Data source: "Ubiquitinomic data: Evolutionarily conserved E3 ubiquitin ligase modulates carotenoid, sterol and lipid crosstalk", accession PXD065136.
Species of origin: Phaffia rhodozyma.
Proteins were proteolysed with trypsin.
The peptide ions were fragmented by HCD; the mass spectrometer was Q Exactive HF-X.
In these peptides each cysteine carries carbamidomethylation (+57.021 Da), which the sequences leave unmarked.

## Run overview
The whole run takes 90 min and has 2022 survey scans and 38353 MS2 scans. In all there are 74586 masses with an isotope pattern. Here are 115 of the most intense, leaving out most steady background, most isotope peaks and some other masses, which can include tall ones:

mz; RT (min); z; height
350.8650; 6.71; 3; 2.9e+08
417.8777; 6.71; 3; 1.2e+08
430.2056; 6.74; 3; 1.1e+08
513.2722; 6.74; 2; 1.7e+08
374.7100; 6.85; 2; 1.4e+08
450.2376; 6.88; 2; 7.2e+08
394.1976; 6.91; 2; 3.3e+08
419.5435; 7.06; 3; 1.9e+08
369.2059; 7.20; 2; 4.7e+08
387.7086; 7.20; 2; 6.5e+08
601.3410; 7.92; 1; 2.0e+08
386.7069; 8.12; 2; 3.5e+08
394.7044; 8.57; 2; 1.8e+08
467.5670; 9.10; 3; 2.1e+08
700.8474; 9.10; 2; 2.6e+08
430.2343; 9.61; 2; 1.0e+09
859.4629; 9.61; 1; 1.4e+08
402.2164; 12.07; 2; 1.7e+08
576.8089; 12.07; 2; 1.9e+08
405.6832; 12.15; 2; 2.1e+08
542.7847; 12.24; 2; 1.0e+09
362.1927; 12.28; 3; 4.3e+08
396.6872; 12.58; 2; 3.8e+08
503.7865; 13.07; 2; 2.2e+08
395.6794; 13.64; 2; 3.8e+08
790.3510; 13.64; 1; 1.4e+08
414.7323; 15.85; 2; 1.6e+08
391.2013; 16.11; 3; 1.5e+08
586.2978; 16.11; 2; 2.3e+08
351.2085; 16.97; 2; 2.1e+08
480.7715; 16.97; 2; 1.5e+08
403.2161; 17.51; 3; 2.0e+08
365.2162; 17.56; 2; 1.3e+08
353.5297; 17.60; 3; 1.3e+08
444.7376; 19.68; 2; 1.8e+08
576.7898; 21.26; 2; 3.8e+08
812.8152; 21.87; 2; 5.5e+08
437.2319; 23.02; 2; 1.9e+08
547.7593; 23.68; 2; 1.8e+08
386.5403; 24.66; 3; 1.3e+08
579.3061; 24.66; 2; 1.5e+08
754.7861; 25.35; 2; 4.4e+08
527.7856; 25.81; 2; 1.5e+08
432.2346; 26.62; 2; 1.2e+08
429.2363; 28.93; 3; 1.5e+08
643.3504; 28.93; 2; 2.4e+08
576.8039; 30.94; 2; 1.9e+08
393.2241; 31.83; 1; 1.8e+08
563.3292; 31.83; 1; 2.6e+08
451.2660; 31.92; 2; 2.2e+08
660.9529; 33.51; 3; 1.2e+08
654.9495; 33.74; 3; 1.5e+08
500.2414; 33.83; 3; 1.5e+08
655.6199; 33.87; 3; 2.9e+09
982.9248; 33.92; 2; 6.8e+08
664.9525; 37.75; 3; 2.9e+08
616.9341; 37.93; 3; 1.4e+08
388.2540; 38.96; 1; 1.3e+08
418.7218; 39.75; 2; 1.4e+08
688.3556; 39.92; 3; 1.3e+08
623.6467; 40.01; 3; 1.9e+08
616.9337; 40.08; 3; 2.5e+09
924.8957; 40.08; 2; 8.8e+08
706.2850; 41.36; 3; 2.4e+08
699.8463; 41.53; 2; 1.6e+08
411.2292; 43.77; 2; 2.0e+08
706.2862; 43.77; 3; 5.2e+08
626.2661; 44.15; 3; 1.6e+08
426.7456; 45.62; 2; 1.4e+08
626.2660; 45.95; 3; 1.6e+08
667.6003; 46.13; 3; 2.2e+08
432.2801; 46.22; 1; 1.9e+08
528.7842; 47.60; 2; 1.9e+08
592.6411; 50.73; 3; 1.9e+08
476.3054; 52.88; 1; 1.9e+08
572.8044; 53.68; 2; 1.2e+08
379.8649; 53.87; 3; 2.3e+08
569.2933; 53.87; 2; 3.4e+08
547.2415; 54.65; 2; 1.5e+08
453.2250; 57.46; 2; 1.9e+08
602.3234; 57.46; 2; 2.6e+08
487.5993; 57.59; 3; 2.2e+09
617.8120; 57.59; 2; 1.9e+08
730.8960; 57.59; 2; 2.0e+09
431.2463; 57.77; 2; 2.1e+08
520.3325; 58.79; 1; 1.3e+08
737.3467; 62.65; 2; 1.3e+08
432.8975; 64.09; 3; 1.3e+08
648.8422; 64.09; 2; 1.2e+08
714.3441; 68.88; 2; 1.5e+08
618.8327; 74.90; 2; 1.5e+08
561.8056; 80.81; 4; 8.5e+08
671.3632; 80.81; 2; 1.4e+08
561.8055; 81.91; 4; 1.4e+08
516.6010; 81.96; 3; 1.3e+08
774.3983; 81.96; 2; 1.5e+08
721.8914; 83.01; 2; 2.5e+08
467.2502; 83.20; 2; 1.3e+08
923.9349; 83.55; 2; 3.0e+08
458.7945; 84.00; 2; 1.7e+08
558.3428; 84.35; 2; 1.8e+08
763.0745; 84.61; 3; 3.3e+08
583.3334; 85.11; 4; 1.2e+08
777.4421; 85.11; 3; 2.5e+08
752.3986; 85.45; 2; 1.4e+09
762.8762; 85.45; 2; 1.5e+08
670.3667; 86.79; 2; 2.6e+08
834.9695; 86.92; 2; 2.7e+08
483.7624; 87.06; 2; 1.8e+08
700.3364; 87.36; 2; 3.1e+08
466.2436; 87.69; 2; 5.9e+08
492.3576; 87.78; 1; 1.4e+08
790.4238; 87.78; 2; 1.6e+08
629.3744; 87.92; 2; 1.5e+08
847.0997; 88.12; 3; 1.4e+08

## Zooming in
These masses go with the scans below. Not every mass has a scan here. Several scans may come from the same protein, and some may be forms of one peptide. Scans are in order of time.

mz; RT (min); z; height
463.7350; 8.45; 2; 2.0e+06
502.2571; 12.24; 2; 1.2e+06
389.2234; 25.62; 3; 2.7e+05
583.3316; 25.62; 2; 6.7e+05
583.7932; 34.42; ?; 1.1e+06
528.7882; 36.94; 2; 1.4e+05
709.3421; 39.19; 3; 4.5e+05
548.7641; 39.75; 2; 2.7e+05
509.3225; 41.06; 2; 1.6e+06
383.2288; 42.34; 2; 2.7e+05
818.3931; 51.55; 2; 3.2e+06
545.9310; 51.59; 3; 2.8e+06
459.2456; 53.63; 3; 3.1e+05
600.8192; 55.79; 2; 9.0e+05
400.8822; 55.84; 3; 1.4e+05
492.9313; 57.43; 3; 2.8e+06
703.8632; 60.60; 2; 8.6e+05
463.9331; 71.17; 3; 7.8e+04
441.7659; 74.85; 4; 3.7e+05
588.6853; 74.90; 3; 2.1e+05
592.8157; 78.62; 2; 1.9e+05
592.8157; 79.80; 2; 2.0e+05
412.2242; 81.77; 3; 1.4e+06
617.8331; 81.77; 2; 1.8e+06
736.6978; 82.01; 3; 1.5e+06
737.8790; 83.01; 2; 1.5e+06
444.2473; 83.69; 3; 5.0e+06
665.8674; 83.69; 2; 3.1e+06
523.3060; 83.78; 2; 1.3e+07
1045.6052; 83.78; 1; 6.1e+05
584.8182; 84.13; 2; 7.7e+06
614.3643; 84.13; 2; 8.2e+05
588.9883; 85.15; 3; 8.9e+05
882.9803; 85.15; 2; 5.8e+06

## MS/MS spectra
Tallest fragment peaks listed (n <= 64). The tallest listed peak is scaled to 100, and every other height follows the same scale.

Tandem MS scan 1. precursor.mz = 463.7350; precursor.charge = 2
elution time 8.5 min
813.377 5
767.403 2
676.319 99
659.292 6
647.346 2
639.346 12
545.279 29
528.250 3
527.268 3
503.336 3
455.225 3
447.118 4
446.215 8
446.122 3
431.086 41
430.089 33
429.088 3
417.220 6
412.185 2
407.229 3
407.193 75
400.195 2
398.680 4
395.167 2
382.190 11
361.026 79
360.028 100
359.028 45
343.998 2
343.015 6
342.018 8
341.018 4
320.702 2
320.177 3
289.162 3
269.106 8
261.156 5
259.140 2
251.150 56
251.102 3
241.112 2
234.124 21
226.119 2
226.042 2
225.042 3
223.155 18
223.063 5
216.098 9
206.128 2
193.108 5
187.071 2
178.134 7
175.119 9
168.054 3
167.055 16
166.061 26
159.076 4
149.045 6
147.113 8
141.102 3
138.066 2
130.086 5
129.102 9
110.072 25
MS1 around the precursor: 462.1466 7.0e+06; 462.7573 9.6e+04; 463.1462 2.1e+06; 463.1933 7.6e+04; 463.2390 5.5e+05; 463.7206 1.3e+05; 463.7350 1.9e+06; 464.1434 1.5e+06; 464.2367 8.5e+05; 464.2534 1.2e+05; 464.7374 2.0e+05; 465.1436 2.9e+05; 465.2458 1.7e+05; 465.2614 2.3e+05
Marked peaks:
110.072: immonium H
175.119: y1
223.155: a2
241.112: int. HM-CO
251.150: b2
269.106: int. HM
289.162: y2
382.190: b3
398.680: y6-NH3 2+
400.195: y3-NH3
407.193: y6 2+
417.220: y3
455.225: p-NH3 2+
527.268: y4-H2O
528.250: y4-NH3
545.279: y4
659.292: y5-NH3
676.319: y5
813.377: y6
Candidates:
* LHMQQNR | near certain
Source protein: Puromycin-sensitive aminopeptidase and related aminopeptidases (A0A0F7SL58, Phaffia rhodozyma)

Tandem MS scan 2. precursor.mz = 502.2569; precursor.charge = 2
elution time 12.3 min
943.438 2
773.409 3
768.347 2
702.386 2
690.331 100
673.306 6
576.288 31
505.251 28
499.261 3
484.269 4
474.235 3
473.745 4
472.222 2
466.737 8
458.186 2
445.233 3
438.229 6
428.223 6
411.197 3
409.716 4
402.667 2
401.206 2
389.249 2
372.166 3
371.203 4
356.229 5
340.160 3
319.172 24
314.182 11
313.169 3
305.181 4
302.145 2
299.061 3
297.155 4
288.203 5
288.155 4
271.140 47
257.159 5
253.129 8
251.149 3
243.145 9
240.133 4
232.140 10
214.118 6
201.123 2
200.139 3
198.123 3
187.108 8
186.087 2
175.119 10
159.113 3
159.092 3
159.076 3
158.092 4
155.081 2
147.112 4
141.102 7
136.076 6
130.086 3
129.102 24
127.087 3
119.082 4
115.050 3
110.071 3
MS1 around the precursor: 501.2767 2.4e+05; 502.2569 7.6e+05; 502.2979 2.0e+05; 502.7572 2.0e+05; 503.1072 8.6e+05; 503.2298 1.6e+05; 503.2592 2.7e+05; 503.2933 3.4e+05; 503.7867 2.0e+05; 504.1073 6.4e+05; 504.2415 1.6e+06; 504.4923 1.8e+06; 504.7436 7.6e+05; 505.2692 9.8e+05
Marked peaks:
158.092: y1-NH3
159.092: immonium W
175.119: y1
186.087: int. NA
232.140: y2
253.129: y4 2+
297.155: b2-NH3
302.145: y3-NH3
314.182: b2
319.172: y3
372.166: int. NAW
411.197: b3-NH3
428.223: b3
466.737: y7 2+
499.261: b4
505.251: y4
576.288: y5
673.306: y6-NH3
690.331: y6
Candidates:
* AK[GG]NAWSGR | near certain
Source protein: Proteolipid membrane potential modulator (A0A0F7SKK4, Phaffia rhodozyma)

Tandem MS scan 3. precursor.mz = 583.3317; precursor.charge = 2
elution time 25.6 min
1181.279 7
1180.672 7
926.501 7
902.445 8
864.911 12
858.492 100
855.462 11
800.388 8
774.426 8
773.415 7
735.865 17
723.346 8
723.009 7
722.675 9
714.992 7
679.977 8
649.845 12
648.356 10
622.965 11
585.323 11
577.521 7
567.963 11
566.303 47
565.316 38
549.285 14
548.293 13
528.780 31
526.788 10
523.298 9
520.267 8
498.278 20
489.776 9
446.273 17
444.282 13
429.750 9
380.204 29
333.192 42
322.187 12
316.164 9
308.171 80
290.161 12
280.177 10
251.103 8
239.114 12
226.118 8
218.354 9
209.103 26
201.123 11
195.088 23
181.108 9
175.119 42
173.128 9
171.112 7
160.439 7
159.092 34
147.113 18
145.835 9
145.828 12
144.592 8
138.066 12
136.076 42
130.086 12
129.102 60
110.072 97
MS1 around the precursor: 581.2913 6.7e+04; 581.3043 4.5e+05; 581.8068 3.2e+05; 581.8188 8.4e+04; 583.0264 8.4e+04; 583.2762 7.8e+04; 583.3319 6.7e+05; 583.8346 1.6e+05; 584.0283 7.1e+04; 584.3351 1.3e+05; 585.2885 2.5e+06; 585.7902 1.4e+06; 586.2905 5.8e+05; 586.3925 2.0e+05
Marked peaks:
110.072: immonium H
129.102: y1-H2O
130.086: y1-NH3
147.113: y1
171.112: b2
280.177: a3
290.161: b3-H2O
308.171: b3
316.164: y6-NH3 2+
429.750: y8 2+
498.278: y9 2+
526.788: y10 2+
549.285: y5
648.356: y6
858.492: y8
Candidates:
* IGHPLVTATEK | very likely
Source protein: Puromycin-sensitive aminopeptidase and related aminopeptidases (A0A0F7SL58, Phaffia rhodozyma)

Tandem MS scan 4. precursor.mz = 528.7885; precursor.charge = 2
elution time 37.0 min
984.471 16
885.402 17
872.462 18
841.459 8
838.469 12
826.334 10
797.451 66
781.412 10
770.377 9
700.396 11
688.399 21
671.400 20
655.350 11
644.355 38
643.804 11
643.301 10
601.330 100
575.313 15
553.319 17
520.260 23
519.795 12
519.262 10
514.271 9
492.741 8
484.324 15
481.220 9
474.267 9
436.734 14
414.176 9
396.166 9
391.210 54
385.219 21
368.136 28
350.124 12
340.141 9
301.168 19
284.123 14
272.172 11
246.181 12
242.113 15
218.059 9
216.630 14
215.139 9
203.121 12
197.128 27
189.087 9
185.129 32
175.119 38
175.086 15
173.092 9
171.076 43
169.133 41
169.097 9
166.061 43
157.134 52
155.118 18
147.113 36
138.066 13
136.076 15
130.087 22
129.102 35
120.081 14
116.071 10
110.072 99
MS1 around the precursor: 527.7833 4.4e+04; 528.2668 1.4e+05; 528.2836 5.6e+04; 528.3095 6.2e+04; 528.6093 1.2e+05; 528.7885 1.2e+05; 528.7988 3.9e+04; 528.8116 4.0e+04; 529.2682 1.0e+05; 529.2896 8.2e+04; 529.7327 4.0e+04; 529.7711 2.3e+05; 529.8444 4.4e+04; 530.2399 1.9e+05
Marked peaks: -
Candidates: unidentified

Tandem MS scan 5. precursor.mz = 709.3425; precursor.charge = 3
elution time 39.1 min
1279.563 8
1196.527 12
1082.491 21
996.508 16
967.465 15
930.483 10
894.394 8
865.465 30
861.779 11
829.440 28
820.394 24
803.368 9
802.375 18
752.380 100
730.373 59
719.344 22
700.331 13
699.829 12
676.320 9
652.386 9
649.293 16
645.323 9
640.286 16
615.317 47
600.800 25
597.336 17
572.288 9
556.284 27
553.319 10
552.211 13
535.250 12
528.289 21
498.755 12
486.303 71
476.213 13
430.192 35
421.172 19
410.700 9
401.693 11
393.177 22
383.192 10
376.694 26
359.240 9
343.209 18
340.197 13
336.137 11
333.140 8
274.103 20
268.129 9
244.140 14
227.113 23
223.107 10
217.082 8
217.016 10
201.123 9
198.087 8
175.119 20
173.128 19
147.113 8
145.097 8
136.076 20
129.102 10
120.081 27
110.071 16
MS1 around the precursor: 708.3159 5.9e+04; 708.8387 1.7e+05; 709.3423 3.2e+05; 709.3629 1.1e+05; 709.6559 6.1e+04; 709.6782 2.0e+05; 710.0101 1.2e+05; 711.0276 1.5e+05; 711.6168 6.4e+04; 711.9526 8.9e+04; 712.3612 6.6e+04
Marked peaks:
120.081: immonium F
129.102: y1-H2O
136.076: immonium Y
147.113: y1
173.128: int. TV-CO
201.123: int. TV
227.113: b2-NH3
244.140: b2
340.197: int. PK[GG]
393.177: int. QYT
401.693: b7-H2O 2+
410.700: b7 2+
430.192: int. DNTV
476.213: int. PSQY
486.303: y3
528.289: a5
556.284: b5
597.336: y4-H2O
640.286: b11-H2O 2+
649.293: b11 2+
719.344: b6
730.373: y5
803.368: b7-NH3
820.394: b7
829.440: y6
930.483: y7
967.465: b8
1082.491: b9
1196.527: b10
1279.563: b11-H2O
Candidates:
* SRPSQYTFDNTVDEPK[GG]K | near certain
Source protein: Proteolipid membrane potential modulator (A0A0F7SKK4, Phaffia rhodozyma)

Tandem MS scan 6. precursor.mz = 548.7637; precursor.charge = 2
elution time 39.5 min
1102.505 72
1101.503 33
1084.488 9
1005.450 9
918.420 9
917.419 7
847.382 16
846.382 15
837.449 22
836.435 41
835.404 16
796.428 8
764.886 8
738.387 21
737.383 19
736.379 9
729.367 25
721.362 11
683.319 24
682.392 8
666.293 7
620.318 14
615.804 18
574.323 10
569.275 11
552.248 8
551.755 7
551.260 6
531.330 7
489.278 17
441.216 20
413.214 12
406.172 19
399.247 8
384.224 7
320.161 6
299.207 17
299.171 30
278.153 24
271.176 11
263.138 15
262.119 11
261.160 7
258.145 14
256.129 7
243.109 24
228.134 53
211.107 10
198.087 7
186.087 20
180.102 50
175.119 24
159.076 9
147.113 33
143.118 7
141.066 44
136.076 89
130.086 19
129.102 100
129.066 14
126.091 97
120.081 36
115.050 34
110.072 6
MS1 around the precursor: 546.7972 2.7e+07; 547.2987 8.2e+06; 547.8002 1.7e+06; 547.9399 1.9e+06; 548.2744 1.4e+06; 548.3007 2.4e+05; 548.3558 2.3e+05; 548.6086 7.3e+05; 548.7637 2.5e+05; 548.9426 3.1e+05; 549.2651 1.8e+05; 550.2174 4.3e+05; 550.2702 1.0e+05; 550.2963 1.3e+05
Marked peaks:
120.081: immonium F
175.119: y1
262.119: b2
489.278: y4
620.318: y5
721.362: y6
835.404: y7
Candidates:
* FNNTMSLNR | very likely
Source protein: Puromycin-sensitive aminopeptidase and related aminopeptidases (A0A0F7SL58, Phaffia rhodozyma)

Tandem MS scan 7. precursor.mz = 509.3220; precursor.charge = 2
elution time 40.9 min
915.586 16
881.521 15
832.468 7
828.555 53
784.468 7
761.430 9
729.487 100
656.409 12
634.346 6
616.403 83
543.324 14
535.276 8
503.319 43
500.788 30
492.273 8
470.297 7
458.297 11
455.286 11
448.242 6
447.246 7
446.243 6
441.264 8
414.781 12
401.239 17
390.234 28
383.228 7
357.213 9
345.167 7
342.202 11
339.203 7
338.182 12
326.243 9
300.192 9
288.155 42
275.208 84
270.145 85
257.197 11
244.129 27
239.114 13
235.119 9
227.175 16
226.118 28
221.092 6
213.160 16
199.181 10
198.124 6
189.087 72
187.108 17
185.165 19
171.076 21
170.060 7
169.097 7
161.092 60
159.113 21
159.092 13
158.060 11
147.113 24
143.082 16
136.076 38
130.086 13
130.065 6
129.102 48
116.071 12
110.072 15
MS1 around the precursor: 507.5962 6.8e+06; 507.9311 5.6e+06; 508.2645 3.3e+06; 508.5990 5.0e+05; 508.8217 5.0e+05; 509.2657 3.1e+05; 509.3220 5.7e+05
Marked peaks:
129.102: y1-H2O
130.086: y1-NH3
147.113: y1
159.113: int. SV-CO
161.092: a2
169.097: int. SV-H2O
171.076: b2-H2O
185.165: int. VL-CO
187.108: int. SV
189.087: b2
199.181: int. LL-CO
213.160: int. VL
227.175: int. LL
244.129: int. DK
257.197: y2-H2O
270.145: b3-H2O
275.208: y2
288.155: b3
300.192: y5-NH3 2+
326.243: int. VLL
342.202: int. LLD
357.213: int. LDK
383.228: b4-H2O
390.234: y3
401.239: b4
414.781: y7 2+
455.286: int. LLLD
458.297: y8 2+
470.297: int. LLDK
503.319: y4
616.403: y5
729.487: y6
828.555: y7
915.586: y8
Candidates:
* TSVLLLDKK picked at isotope +1 | near certain
Source protein: Puromycin-sensitive aminopeptidase and related aminopeptidases (A0A0F7SL58, Phaffia rhodozyma)

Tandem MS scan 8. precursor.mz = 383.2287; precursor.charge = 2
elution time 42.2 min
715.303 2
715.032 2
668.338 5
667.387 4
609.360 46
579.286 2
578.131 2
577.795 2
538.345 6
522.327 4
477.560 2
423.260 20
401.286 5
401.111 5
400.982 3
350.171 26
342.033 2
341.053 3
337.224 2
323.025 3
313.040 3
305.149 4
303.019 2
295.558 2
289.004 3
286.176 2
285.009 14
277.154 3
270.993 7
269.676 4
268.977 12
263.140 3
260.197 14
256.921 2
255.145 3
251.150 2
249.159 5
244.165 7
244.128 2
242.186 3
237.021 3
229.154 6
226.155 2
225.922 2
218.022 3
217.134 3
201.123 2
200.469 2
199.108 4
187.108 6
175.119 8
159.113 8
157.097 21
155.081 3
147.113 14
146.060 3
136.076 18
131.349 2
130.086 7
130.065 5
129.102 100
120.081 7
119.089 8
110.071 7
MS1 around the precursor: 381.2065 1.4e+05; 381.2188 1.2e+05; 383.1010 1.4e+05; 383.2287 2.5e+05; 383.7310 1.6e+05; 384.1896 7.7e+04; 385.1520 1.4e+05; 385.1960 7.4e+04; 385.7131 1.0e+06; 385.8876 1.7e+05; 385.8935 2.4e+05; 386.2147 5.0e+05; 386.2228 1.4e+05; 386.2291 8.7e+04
Marked peaks:
129.102: a2
130.086: y1-NH3
136.076: immonium Y
147.113: y1
157.097: b2
159.113: int. VS-CO
187.108: int. VS
242.186: y2-H2O
244.128: b3
249.159: int. YL-CO
260.197: y2
263.140: int. VY
277.154: int. YL
286.176: int. VSV
350.171: int. SVY
423.260: y3
522.327: y4
609.360: y5
Candidates:
* GVSVYLK | near certain
Source protein: Puromycin-sensitive aminopeptidase and related aminopeptidases (A0A0F7SL58, Phaffia rhodozyma)

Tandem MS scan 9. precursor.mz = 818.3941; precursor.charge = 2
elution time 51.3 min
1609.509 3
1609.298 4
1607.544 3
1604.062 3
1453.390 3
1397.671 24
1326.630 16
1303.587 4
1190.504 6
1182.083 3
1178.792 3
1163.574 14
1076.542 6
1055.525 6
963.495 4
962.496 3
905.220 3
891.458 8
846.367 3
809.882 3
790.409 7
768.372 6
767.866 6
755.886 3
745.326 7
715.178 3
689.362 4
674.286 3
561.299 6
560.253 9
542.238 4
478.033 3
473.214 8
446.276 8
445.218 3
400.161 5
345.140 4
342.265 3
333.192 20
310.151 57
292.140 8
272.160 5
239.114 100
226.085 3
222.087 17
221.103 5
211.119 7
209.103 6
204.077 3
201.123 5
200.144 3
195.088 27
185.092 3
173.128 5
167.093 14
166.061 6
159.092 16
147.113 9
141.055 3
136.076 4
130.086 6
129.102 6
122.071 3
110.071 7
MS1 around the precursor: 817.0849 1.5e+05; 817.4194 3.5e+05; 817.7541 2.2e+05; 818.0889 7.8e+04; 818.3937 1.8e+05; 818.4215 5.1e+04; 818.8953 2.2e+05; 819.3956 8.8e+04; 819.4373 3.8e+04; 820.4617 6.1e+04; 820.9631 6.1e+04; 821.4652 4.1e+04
Marked peaks:
110.071: immonium H
129.102: y1-H2O
130.086: y1-NH3
136.076: immonium Y
147.113: y1
159.092: immonium W
209.103: int. HA
211.119: a2
221.103: b2-H2O
239.114: b2
292.140: b3-H2O
310.151: b3
333.192: y2
345.140: int. TQD
445.218: a4
446.276: y3
473.214: b4
542.238: b5-H2O
561.299: y4
674.286: b6
689.362: y5
745.326: b7
767.866: y13 2+
768.372: y13 2+ 13C
790.409: y6
809.882: p-NH3 2+
846.367: b8
891.458: y7
962.496: y8
1076.542: y9
1163.574: y10
1190.504: b11
1303.587: b12
1326.630: y11
1397.671: y12
Candidates:
* THAYSNATTQDLWK | near certain
Source protein: Puromycin-sensitive aminopeptidase and related aminopeptidases (A0A0F7SL58, Phaffia rhodozyma)

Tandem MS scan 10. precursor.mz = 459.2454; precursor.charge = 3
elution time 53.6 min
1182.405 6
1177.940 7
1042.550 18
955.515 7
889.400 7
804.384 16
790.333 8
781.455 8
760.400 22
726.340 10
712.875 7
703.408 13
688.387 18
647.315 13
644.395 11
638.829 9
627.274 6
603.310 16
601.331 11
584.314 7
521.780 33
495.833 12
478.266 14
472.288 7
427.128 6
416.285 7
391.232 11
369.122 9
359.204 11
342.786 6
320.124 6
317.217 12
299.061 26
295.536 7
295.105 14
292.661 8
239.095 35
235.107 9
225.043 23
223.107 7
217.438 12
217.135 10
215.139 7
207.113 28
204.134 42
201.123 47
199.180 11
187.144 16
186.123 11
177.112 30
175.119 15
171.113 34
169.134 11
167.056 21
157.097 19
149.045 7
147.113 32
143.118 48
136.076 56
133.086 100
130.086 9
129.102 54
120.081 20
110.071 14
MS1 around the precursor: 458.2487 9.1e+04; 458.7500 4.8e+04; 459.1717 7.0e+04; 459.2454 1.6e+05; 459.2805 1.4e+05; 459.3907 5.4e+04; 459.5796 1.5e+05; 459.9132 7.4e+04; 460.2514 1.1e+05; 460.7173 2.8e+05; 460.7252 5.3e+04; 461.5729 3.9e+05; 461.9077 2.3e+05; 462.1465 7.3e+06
Marked peaks:
110.071: immonium H
129.102: y1-H2O
130.086: y1-NH3
136.076: immonium Y
143.118: a2
147.113: y1
171.113: b2
186.123: y2-H2O
204.134: y2
317.217: y3
391.232: y7 2+
416.285: y4
478.266: y9 2+
521.780: y10 2+
603.310: y11 2+
638.829: y12 2+
644.395: y6
781.455: y7
955.515: y9
1042.550: y10
Candidates:
* VAYSSSHLDVLGK | near certain
Source protein: Puromycin-sensitive aminopeptidase and related aminopeptidases (A0A0F7SL58, Phaffia rhodozyma)

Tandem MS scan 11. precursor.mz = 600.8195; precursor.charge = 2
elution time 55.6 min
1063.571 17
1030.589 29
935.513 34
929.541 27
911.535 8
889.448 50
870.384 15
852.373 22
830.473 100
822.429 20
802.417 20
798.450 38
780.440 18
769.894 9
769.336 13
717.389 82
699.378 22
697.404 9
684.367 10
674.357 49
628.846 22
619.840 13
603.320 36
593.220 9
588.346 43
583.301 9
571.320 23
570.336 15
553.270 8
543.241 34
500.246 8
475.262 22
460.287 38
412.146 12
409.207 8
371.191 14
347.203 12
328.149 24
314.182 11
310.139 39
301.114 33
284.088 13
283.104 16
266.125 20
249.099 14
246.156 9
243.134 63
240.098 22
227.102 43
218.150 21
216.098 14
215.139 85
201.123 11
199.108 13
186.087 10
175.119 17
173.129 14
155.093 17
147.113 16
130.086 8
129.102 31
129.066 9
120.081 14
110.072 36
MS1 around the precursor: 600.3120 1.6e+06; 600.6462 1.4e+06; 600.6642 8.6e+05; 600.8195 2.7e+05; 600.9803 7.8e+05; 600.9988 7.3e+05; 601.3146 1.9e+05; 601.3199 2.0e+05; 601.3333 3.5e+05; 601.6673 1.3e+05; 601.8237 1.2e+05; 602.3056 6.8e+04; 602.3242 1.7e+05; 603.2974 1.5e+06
Marked peaks:
110.072: immonium H
120.081: immonium F
175.119: y1
249.099: b2-NH3
266.125: b2
822.429: y7
935.513: y8
1063.571: y9
Candidates:
* HQIANAMLFR | very likely
Source protein: deoxyhypusine synthase (A0A0F7SW95, Phaffia rhodozyma)

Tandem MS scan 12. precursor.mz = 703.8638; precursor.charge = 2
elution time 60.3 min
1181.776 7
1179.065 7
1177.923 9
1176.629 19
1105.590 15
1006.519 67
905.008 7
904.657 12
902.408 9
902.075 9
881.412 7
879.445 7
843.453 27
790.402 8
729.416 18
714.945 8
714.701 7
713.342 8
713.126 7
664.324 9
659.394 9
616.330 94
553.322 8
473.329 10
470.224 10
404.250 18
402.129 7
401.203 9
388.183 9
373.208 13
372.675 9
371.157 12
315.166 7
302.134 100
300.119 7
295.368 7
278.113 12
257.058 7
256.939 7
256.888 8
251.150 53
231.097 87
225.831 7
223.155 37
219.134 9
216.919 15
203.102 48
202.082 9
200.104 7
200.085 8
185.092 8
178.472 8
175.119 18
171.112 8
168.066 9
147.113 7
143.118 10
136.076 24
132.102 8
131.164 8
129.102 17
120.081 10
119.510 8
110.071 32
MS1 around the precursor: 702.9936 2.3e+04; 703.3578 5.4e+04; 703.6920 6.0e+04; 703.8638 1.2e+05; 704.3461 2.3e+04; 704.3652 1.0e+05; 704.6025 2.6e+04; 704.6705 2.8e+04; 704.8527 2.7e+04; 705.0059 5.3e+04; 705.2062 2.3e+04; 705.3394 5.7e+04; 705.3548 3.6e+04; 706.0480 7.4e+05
Marked peaks:
129.102: y1-H2O
136.076: immonium Y
143.118: int. AV-CO
147.113: y1
171.112: int. AV
203.102: a2
231.097: b2
278.113: int. YN
300.119: int. PDS
302.134: b3
371.157: int. PDSA
373.208: a4
401.203: b4
404.250: y4
470.224: int. PDSAV
616.330: y6
729.416: y7
843.453: y8
1006.519: y9
1105.590: y10
1176.629: y11
Candidates:
* TEAVYNIPDSAVK | near certain
Source protein: Puromycin-sensitive aminopeptidase and related aminopeptidases (A0A0F7SL58, Phaffia rhodozyma)

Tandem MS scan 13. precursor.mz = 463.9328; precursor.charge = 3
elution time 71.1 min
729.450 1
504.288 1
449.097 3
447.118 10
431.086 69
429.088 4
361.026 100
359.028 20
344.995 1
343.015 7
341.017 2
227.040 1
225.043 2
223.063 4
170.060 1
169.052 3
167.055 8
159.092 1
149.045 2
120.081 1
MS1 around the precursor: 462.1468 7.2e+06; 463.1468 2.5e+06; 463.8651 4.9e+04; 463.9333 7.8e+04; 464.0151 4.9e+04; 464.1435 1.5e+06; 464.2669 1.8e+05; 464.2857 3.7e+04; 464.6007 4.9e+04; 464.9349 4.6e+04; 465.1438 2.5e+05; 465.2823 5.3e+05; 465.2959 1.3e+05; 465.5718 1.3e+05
Marked peaks: -
Candidates:
* VGLVADAYK[GG]LAR | toss-up
Source protein: Puromycin-sensitive aminopeptidase and related aminopeptidases (A0A0F7SL58, Phaffia rhodozyma), if the peptide is right

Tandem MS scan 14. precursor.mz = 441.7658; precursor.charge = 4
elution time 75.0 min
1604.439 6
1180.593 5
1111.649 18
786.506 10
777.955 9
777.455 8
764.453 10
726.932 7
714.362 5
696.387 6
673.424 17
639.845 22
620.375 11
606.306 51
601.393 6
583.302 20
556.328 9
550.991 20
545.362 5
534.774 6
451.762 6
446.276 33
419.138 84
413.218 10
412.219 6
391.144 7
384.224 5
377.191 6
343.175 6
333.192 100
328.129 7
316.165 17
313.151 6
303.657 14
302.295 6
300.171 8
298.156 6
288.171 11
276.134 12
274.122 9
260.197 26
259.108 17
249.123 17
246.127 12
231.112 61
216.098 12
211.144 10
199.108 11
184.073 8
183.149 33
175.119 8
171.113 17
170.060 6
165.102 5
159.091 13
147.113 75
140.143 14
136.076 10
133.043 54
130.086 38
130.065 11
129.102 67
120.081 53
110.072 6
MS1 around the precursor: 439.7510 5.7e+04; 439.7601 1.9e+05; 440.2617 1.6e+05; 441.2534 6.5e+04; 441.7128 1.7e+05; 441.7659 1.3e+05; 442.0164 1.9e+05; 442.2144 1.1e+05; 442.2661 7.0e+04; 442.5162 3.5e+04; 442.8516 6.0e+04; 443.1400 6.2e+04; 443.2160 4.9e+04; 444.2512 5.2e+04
Marked peaks:
110.072: immonium H
129.102: y1-H2O
130.086: y1-NH3
136.076: immonium Y
147.113: y1
183.149: a2
211.144: b2
260.197: y2
313.151: int. PTN
412.219: int. PTNV
550.991: y14 3+
556.328: y9 2+
601.393: y5
620.375: y10 2+
639.845: b11 2+
696.387: b12 2+
726.932: y12 2+
764.453: y6
777.455: y13 2+
777.955: y13 2+ 13C
1111.649: y9
Candidates:
* LPTNVKPLHYDIILK | near certain
Source protein: Puromycin-sensitive aminopeptidase and related aminopeptidases (A0A0F7SL58, Phaffia rhodozyma)

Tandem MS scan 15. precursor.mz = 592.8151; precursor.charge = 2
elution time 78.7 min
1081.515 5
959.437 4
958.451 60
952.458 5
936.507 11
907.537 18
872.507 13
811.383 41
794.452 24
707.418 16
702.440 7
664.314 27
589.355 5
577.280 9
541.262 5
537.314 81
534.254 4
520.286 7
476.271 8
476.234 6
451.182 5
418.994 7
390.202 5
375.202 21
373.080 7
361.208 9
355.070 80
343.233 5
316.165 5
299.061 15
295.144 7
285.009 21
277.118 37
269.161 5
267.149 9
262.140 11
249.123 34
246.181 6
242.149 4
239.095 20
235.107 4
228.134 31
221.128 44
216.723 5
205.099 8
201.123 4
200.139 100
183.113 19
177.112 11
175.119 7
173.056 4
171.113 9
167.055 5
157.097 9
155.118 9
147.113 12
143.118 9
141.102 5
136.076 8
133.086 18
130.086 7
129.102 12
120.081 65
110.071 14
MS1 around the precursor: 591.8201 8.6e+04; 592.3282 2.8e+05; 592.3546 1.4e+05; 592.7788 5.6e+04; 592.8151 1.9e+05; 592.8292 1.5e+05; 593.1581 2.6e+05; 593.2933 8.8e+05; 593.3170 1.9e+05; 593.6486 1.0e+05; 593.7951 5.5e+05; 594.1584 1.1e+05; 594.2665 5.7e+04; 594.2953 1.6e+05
Marked peaks:
120.081: immonium F
129.102: y1-H2O
130.086: y1-NH3
147.113: y1
221.128: a2
246.181: y2
249.123: b2
476.271: y4
589.355: y5
702.440: y6
872.507: y8-CH4SO
936.507: y8
Candidates:
* TFSM[Oxidation]LITEVK | near certain
Source protein: Puromycin-sensitive aminopeptidase and related aminopeptidases (A0A0F7SL58, Phaffia rhodozyma)
Probably co-isolated: NLFFSTDVDK, 2+, precursor 593.29. Ions: b2 228.134, y2 262.140, y3 361.208, b3 375.202, y4 476.234, y5 577.280, y6 664.314, y7 811.383, y8 958.451

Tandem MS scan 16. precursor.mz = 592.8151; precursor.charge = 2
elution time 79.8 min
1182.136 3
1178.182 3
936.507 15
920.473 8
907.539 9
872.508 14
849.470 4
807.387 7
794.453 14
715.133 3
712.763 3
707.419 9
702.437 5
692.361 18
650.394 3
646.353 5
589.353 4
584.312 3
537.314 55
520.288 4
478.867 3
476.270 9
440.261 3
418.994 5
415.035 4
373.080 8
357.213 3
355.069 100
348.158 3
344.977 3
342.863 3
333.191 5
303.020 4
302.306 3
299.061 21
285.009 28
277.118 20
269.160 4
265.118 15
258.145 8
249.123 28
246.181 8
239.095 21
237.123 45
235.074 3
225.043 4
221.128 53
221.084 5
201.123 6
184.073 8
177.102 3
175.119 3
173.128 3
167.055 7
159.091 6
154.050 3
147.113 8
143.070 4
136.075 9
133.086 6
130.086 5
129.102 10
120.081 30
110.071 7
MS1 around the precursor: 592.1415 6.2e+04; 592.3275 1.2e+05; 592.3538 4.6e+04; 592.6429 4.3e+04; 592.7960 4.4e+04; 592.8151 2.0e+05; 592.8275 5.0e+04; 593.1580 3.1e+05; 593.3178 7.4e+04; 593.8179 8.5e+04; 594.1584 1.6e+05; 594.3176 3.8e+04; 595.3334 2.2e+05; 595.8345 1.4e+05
The same precursor as scan 15. The peaks in common include that scan's b2, y1, y2, y4, y5, y6 and y8.
Marked peaks:
120.081: immonium F
129.102: y1-H2O
130.086: y1-NH3
147.113: y1
221.128: a2
246.181: y2
249.123: b2
348.158: int. SM[Oxidation]L
357.213: y3-H2O
476.270: y4
589.353: y5
702.437: y6
849.470: y7
872.508: y8-CH4SO
936.507: y8
Candidates:
* TFSM[Oxidation]LITEVK | near certain
Source protein: Puromycin-sensitive aminopeptidase and related aminopeptidases (A0A0F7SL58, Phaffia rhodozyma)

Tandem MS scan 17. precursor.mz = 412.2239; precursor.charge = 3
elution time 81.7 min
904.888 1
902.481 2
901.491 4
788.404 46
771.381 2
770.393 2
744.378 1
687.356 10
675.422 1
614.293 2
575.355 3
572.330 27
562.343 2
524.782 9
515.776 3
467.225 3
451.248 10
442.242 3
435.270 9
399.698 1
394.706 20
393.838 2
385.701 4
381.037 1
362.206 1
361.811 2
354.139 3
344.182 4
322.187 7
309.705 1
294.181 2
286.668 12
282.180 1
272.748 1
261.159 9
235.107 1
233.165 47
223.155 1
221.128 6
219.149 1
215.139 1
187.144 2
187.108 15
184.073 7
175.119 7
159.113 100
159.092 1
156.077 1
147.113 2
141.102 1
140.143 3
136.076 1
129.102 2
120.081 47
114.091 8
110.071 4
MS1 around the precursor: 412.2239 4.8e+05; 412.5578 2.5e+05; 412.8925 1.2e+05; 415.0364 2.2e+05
Marked peaks:
110.071: immonium H
120.081: immonium F
159.113: a2
175.119: y1
187.108: b2
187.144: int. IT-CO
215.139: int. IT
233.165: int. FI-CO
261.159: int. FI
286.668: y4 2+
322.187: y2
344.182: y5 2+
354.139: int. TDH
362.206: int. FIT
385.701: y6-H2O 2+
394.706: y6 2+
435.270: y3
442.242: y7-H2O 2+
451.248: y7 2+
467.225: int. ITDH
515.776: y8-H2O 2+
524.782: y8 2+
572.330: y4
687.356: y5
770.393: y6-H2O
771.381: y6-NH3
788.404: y6
901.491: y7
Candidates:
* SVFITDHLFR | near certain
Source protein: Puromycin-sensitive aminopeptidase and related aminopeptidases (A0A0F7SL58, Phaffia rhodozyma)

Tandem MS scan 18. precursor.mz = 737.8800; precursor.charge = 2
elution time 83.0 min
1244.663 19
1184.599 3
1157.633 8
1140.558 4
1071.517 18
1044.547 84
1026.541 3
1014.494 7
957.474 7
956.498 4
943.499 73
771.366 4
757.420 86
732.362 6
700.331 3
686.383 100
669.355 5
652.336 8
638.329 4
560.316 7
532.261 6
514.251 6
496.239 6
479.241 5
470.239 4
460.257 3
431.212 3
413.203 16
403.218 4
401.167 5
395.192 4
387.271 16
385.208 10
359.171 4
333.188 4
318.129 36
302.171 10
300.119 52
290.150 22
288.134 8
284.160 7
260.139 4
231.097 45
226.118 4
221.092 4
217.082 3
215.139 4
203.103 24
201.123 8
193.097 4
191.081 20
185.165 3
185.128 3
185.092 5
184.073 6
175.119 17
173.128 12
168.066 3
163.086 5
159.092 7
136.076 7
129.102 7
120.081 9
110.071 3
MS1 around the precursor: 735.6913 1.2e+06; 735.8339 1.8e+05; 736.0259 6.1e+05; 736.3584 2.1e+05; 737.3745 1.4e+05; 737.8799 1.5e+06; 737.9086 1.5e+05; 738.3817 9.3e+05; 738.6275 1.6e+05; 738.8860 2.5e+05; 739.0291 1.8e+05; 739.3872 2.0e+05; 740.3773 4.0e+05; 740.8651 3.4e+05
Marked peaks:
159.092: immonium W
173.128: int. SI-CO
175.119: y1
185.092: int. PS
201.123: int. SI
203.103: a2
215.139: int. IT
217.082: int. ES
231.097: b2
260.139: int. TW-CO
284.160: int. SIT-H2O
288.134: int. TW
300.119: b3-H2O
302.171: int. SIT
318.129: b3
359.171: int. TWA
387.271: y3
403.218: a4
413.203: b4-H2O
431.212: b4
514.251: b5-H2O
532.261: b5
669.355: y6-NH3
686.383: y6
700.331: b6-H2O
757.420: y7
771.366: b7-H2O
943.499: y8
1026.541: y9-H2O
1044.547: y9
1157.633: y10
1244.663: y11
Candidates:
* TESITWAPSDVIR | near certain
Source protein: deoxyhypusine synthase (A0A0F7SW95, Phaffia rhodozyma)

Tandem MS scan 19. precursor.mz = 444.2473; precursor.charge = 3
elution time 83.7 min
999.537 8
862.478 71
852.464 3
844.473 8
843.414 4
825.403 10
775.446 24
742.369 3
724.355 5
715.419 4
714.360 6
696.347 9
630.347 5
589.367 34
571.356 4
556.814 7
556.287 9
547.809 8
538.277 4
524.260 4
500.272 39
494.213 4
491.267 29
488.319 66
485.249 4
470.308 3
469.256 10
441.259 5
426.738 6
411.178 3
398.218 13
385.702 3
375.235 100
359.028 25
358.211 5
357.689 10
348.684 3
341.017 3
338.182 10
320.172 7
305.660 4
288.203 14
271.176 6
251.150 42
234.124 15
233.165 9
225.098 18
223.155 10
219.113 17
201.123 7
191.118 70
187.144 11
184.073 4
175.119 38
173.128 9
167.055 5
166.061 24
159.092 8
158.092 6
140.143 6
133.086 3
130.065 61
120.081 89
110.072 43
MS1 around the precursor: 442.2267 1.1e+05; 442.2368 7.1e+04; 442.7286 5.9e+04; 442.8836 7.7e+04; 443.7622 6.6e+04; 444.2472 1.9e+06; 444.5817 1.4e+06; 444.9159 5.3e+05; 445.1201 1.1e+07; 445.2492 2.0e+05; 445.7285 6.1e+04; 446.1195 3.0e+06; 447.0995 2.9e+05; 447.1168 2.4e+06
Marked peaks:
110.072: immonium H
120.081: immonium F
158.092: y1-NH3
159.092: immonium W
173.128: int. LS-CO
175.119: y1
191.118: a2
201.123: int. LS
219.113: b2
223.155: int. IH-CO
225.098: int. HS
251.150: int. IH
271.176: y2-NH3
288.203: y2
320.172: int. IHS-H2O
338.182: int. IHS
358.211: y3-NH3
375.235: y3
398.218: int. FIH
411.178: int. HSW
441.259: a4
469.256: b4
470.308: y4-H2O
485.249: int. FIHS
488.319: y4
491.267: y8-H2O 2+
500.272: y8 2+
524.260: int. IHSW
538.277: b5-H2O
547.809: y9-H2O 2+
556.287: b5
556.814: y9 2+
571.356: y5-H2O
589.367: y5
630.347: y10 2+
724.355: b6-H2O
742.369: b6
775.446: y6
825.403: b7-H2O
843.414: b7
844.473: y7-H2O
862.478: y7
999.537: y8
Candidates:
* AFIHSWTLSLR | near certain
Source protein: Predicted dehydrogenase (A0A0F7SFM9, Phaffia rhodozyma)

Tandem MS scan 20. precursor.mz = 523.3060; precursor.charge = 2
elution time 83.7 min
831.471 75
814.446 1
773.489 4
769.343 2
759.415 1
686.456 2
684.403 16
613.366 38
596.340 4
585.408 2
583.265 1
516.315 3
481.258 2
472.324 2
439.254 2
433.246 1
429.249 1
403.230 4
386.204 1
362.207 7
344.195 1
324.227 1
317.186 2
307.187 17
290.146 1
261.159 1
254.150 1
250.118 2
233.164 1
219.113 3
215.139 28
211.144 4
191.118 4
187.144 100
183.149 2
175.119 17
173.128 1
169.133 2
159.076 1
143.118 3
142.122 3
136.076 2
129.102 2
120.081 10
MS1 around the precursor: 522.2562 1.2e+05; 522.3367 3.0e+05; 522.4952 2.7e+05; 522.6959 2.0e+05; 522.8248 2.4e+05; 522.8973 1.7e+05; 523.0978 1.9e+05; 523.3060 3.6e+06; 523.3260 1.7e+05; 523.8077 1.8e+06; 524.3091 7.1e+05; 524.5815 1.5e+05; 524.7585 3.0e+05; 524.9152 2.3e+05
Marked peaks:
120.081: immonium F
175.119: y1
183.149: int. PL-CO
187.144: a2
191.118: int. FA-CO
211.144: int. PL
215.139: b2
219.113: int. FA
233.164: int. IF-CO
261.159: int. IF
290.146: y2
307.187: y5 2+
324.227: int. PLI
344.195: b3-H2O
362.207: b3
386.204: y3-NH3
403.230: y3
429.249: int. IFAP
433.246: b4
439.254: int. PLID
516.315: y4
596.340: y5-NH3
613.366: y5
684.403: y6
814.446: y7-NH3
831.471: y7
Candidates:
* TIFAPLIDR | near certain
Source protein: Puromycin-sensitive aminopeptidase and related aminopeptidases (A0A0F7SL58, Phaffia rhodozyma)

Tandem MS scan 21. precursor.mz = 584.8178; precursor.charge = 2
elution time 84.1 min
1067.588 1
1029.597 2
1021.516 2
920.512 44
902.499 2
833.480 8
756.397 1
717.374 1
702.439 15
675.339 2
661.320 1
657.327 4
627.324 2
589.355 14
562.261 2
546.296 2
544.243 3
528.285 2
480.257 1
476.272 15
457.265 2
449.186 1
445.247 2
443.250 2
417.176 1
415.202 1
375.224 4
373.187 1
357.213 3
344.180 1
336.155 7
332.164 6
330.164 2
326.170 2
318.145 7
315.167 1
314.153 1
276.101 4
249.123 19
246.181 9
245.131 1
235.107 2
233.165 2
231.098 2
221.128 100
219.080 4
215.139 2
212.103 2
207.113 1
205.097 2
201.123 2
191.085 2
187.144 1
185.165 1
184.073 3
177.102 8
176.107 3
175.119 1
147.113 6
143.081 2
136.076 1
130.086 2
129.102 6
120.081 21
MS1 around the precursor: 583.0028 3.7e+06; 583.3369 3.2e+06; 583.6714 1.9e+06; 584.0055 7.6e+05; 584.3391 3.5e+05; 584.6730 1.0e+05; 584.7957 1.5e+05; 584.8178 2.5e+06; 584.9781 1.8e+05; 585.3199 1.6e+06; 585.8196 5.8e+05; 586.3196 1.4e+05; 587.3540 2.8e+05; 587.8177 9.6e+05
Against scan 15, this peptide measures about 15.99 Da lighter. Recurring here: scan 15's b2, y1, y2, y4, y5 and y6. Moved by the same mass: scan 15's y8 to 920.512.
Marked peaks:
120.081: immonium F
129.102: y1-H2O
130.086: y1-NH3
147.113: y1
187.144: int. IT-CO
191.085: int. SM-CO
207.113: int. FS-CO
215.139: int. IT
219.080: int. SM
221.128: a2
231.098: int. TE
235.107: int. FS
245.131: int. ML
246.181: y2
249.123: b2
314.153: int. SML-H2O
318.145: b3-H2O
326.170: int. ITE-H2O
330.164: int. TEV
332.164: int. SML
336.155: b3
344.180: int. ITE
357.213: y3-H2O
375.224: y3
443.250: int. ITEV
445.247: int. SMLI
449.186: b4-H2O
457.265: int. LITE
476.272: y4
589.355: y5
702.439: y6
833.480: y7
902.499: y8-H2O
920.512: y8
1067.588: y9
Candidates:
* TFSMLITEVK | near certain
Source protein: Puromycin-sensitive aminopeptidase and related aminopeptidases (A0A0F7SL58, Phaffia rhodozyma)

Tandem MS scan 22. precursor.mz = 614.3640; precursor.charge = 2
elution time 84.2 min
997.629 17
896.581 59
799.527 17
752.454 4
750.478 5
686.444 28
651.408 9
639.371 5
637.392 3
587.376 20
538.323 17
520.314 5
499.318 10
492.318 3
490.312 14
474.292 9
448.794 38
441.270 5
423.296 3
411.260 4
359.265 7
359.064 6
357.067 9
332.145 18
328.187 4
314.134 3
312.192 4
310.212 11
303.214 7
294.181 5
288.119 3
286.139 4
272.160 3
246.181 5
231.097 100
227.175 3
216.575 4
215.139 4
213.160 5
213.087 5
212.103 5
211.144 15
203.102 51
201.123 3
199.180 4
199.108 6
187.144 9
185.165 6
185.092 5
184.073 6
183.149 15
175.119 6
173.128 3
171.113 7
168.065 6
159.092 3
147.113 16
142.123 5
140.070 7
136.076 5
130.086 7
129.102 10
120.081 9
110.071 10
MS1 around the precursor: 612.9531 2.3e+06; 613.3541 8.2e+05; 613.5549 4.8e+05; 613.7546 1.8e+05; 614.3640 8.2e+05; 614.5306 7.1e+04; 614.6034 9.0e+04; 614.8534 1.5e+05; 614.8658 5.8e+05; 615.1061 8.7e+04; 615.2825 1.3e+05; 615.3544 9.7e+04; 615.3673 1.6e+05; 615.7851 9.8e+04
Marked peaks:
129.102: y1-H2O
130.086: y1-NH3
147.113: y1
171.113: int. TP-CO
183.149: int. PL-CO
185.165: int. LV-CO
199.108: int. TP
203.102: a2
211.144: int. PL
213.087: b2-H2O
213.160: int. LV
231.097: b2
246.181: y2
294.181: int. TPL-H2O
310.212: int. PLV
312.192: int. TPL
314.134: b3-H2O
328.187: int. VID
332.145: b3
359.265: y3
411.260: int. TPLV
423.296: int. PLVI
441.270: int. LVID
448.794: y8 2+
474.292: y4
490.312: y9-H2O 2+
499.318: y9 2+
538.323: int. PLVID
587.376: y5
651.408: int. PLVIDI
686.444: y6
799.527: y7
896.581: y8
997.629: y9
Candidates:
* TETPLVIDIVK | near certain
Source protein: deoxyhypusine synthase (A0A0F7SW95, Phaffia rhodozyma)

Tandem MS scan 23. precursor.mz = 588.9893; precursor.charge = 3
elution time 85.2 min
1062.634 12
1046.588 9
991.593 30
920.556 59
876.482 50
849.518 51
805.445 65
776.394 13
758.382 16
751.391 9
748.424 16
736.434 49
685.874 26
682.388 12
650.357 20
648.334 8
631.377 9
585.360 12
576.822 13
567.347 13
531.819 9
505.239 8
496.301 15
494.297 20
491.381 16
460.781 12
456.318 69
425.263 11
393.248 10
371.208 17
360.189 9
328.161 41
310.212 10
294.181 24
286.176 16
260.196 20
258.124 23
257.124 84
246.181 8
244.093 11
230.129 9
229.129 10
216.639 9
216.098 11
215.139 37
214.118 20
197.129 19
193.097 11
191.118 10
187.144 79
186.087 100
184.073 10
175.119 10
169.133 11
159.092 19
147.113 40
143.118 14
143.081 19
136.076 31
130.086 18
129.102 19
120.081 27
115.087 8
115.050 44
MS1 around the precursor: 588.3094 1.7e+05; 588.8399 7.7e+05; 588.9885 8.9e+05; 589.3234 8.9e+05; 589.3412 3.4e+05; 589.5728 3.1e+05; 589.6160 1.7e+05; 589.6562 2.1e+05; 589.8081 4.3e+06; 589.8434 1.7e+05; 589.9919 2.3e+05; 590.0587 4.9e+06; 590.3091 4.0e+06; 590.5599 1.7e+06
Marked peaks:
120.081: immonium F
129.102: y1-H2O
130.086: y1-NH3
136.076: immonium Y
147.113: y1
187.144: a2
197.129: b2-H2O
215.139: b2
257.124: int. QAG
260.196: y2
286.176: b3
310.212: int. PVI
456.318: y4
567.347: y5-H2O
585.360: y5
648.334: b6
748.424: y6
758.382: b8-H2O
776.394: b8
805.445: y7
876.482: y8
1046.588: y10
Candidates:
* TLAFSQAGIAGYEPVIK | near certain
Source protein: Puromycin-sensitive aminopeptidase and related aminopeptidases (A0A0F7SL58, Phaffia rhodozyma)

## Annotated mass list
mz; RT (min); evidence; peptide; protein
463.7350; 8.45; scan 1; LHMQQNR; Puromycin-sensitive aminopeptidase and related aminopeptidases (A0A0F7SL58)
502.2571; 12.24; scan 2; AK[GG]NAWSGR; Proteolipid membrane potential modulator (A0A0F7SKK4)
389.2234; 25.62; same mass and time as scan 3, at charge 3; IGHPLVTATEK; Puromycin-sensitive aminopeptidase and related aminopeptidases (A0A0F7SL58)
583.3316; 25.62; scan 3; IGHPLVTATEK; Puromycin-sensitive aminopeptidase and related aminopeptidases (A0A0F7SL58)
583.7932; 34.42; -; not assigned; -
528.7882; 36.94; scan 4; not assigned; -
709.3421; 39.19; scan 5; SRPSQYTFDNTVDEPK[GG]K; Proteolipid membrane potential modulator (A0A0F7SKK4)
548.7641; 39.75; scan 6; FNNTMSLNR; Puromycin-sensitive aminopeptidase and related aminopeptidases (A0A0F7SL58)
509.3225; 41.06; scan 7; TSVLLLDKK picked at isotope +1; Puromycin-sensitive aminopeptidase and related aminopeptidases (A0A0F7SL58)
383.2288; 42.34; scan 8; GVSVYLK; Puromycin-sensitive aminopeptidase and related aminopeptidases (A0A0F7SL58)
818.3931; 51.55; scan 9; THAYSNATTQDLWK; Puromycin-sensitive aminopeptidase and related aminopeptidases (A0A0F7SL58)
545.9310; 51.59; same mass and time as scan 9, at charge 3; THAYSNATTQDLWK; Puromycin-sensitive aminopeptidase and related aminopeptidases (A0A0F7SL58)
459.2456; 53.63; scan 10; VAYSSSHLDVLGK; Puromycin-sensitive aminopeptidase and related aminopeptidases (A0A0F7SL58)
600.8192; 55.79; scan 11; HQIANAMLFR; deoxyhypusine synthase (A0A0F7SW95)
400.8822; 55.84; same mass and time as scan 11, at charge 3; HQIANAMLFR; deoxyhypusine synthase (A0A0F7SW95)
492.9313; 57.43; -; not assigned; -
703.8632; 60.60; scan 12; TEAVYNIPDSAVK; Puromycin-sensitive aminopeptidase and related aminopeptidases (A0A0F7SL58)
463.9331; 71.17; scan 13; VGLVADAYK[GG]LAR (uncertain); Puromycin-sensitive aminopeptidase and related aminopeptidases (A0A0F7SL58), if the peptide is right
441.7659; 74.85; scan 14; LPTNVKPLHYDIILK; Puromycin-sensitive aminopeptidase and related aminopeptidases (A0A0F7SL58)
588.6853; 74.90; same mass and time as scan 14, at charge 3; LPTNVKPLHYDIILK; Puromycin-sensitive aminopeptidase and related aminopeptidases (A0A0F7SL58)
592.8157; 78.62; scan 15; TFSM[Oxidation]LITEVK; Puromycin-sensitive aminopeptidase and related aminopeptidases (A0A0F7SL58)
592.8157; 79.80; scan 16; TFSM[Oxidation]LITEVK; Puromycin-sensitive aminopeptidase and related aminopeptidases (A0A0F7SL58)
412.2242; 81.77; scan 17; SVFITDHLFR; Puromycin-sensitive aminopeptidase and related aminopeptidases (A0A0F7SL58)
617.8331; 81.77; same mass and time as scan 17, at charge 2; SVFITDHLFR; Puromycin-sensitive aminopeptidase and related aminopeptidases (A0A0F7SL58)
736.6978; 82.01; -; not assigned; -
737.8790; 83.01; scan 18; TESITWAPSDVIR; deoxyhypusine synthase (A0A0F7SW95)
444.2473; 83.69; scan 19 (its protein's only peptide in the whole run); AFIHSWTLSLR; Predicted dehydrogenase (A0A0F7SFM9) (rests on one peptide)
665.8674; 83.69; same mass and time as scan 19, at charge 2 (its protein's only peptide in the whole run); AFIHSWTLSLR; Predicted dehydrogenase (A0A0F7SFM9) (rests on one peptide)
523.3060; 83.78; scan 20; TIFAPLIDR; Puromycin-sensitive aminopeptidase and related aminopeptidases (A0A0F7SL58)
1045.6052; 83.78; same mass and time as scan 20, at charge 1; TIFAPLIDR; Puromycin-sensitive aminopeptidase and related aminopeptidases (A0A0F7SL58)
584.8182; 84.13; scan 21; TFSMLITEVK; Puromycin-sensitive aminopeptidase and related aminopeptidases (A0A0F7SL58)
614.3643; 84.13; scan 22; TETPLVIDIVK; deoxyhypusine synthase (A0A0F7SW95)
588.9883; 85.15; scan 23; TLAFSQAGIAGYEPVIK; Puromycin-sensitive aminopeptidase and related aminopeptidases (A0A0F7SL58)
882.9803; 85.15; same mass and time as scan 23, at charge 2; TLAFSQAGIAGYEPVIK; Puromycin-sensitive aminopeptidase and related aminopeptidases (A0A0F7SL58)

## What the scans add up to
- Scans 1, 3, 6, 7, 8, 9, 10, 12, 14, 15, 16, 17, 20, 21 and 23: 13 peptides of Puromycin-sensitive aminopeptidase and related aminopeptidases (A0A0F7SL58, Phaffia rhodozyma). These scans cover residues 46-60, 108-120, 518-526, 587-596, 650-670, 691-701, 705-711, 776-788, 870-878, 896-912, 985-994 and 1030-1038 of its 1101 residues. Scan 13 may belong here too.
- Scans 2 and 5: 2 peptides of Proteolipid membrane potential modulator (A0A0F7SKK4, Phaffia rhodozyma). These scans cover residues 100-107 and 188-204 of its 273 residues.
- Scans 11, 18 and 22: 3 peptides of deoxyhypusine synthase (A0A0F7SW95, Phaffia rhodozyma). These scans cover residues 204-216, 260-270 and 297-306 of its 378 residues.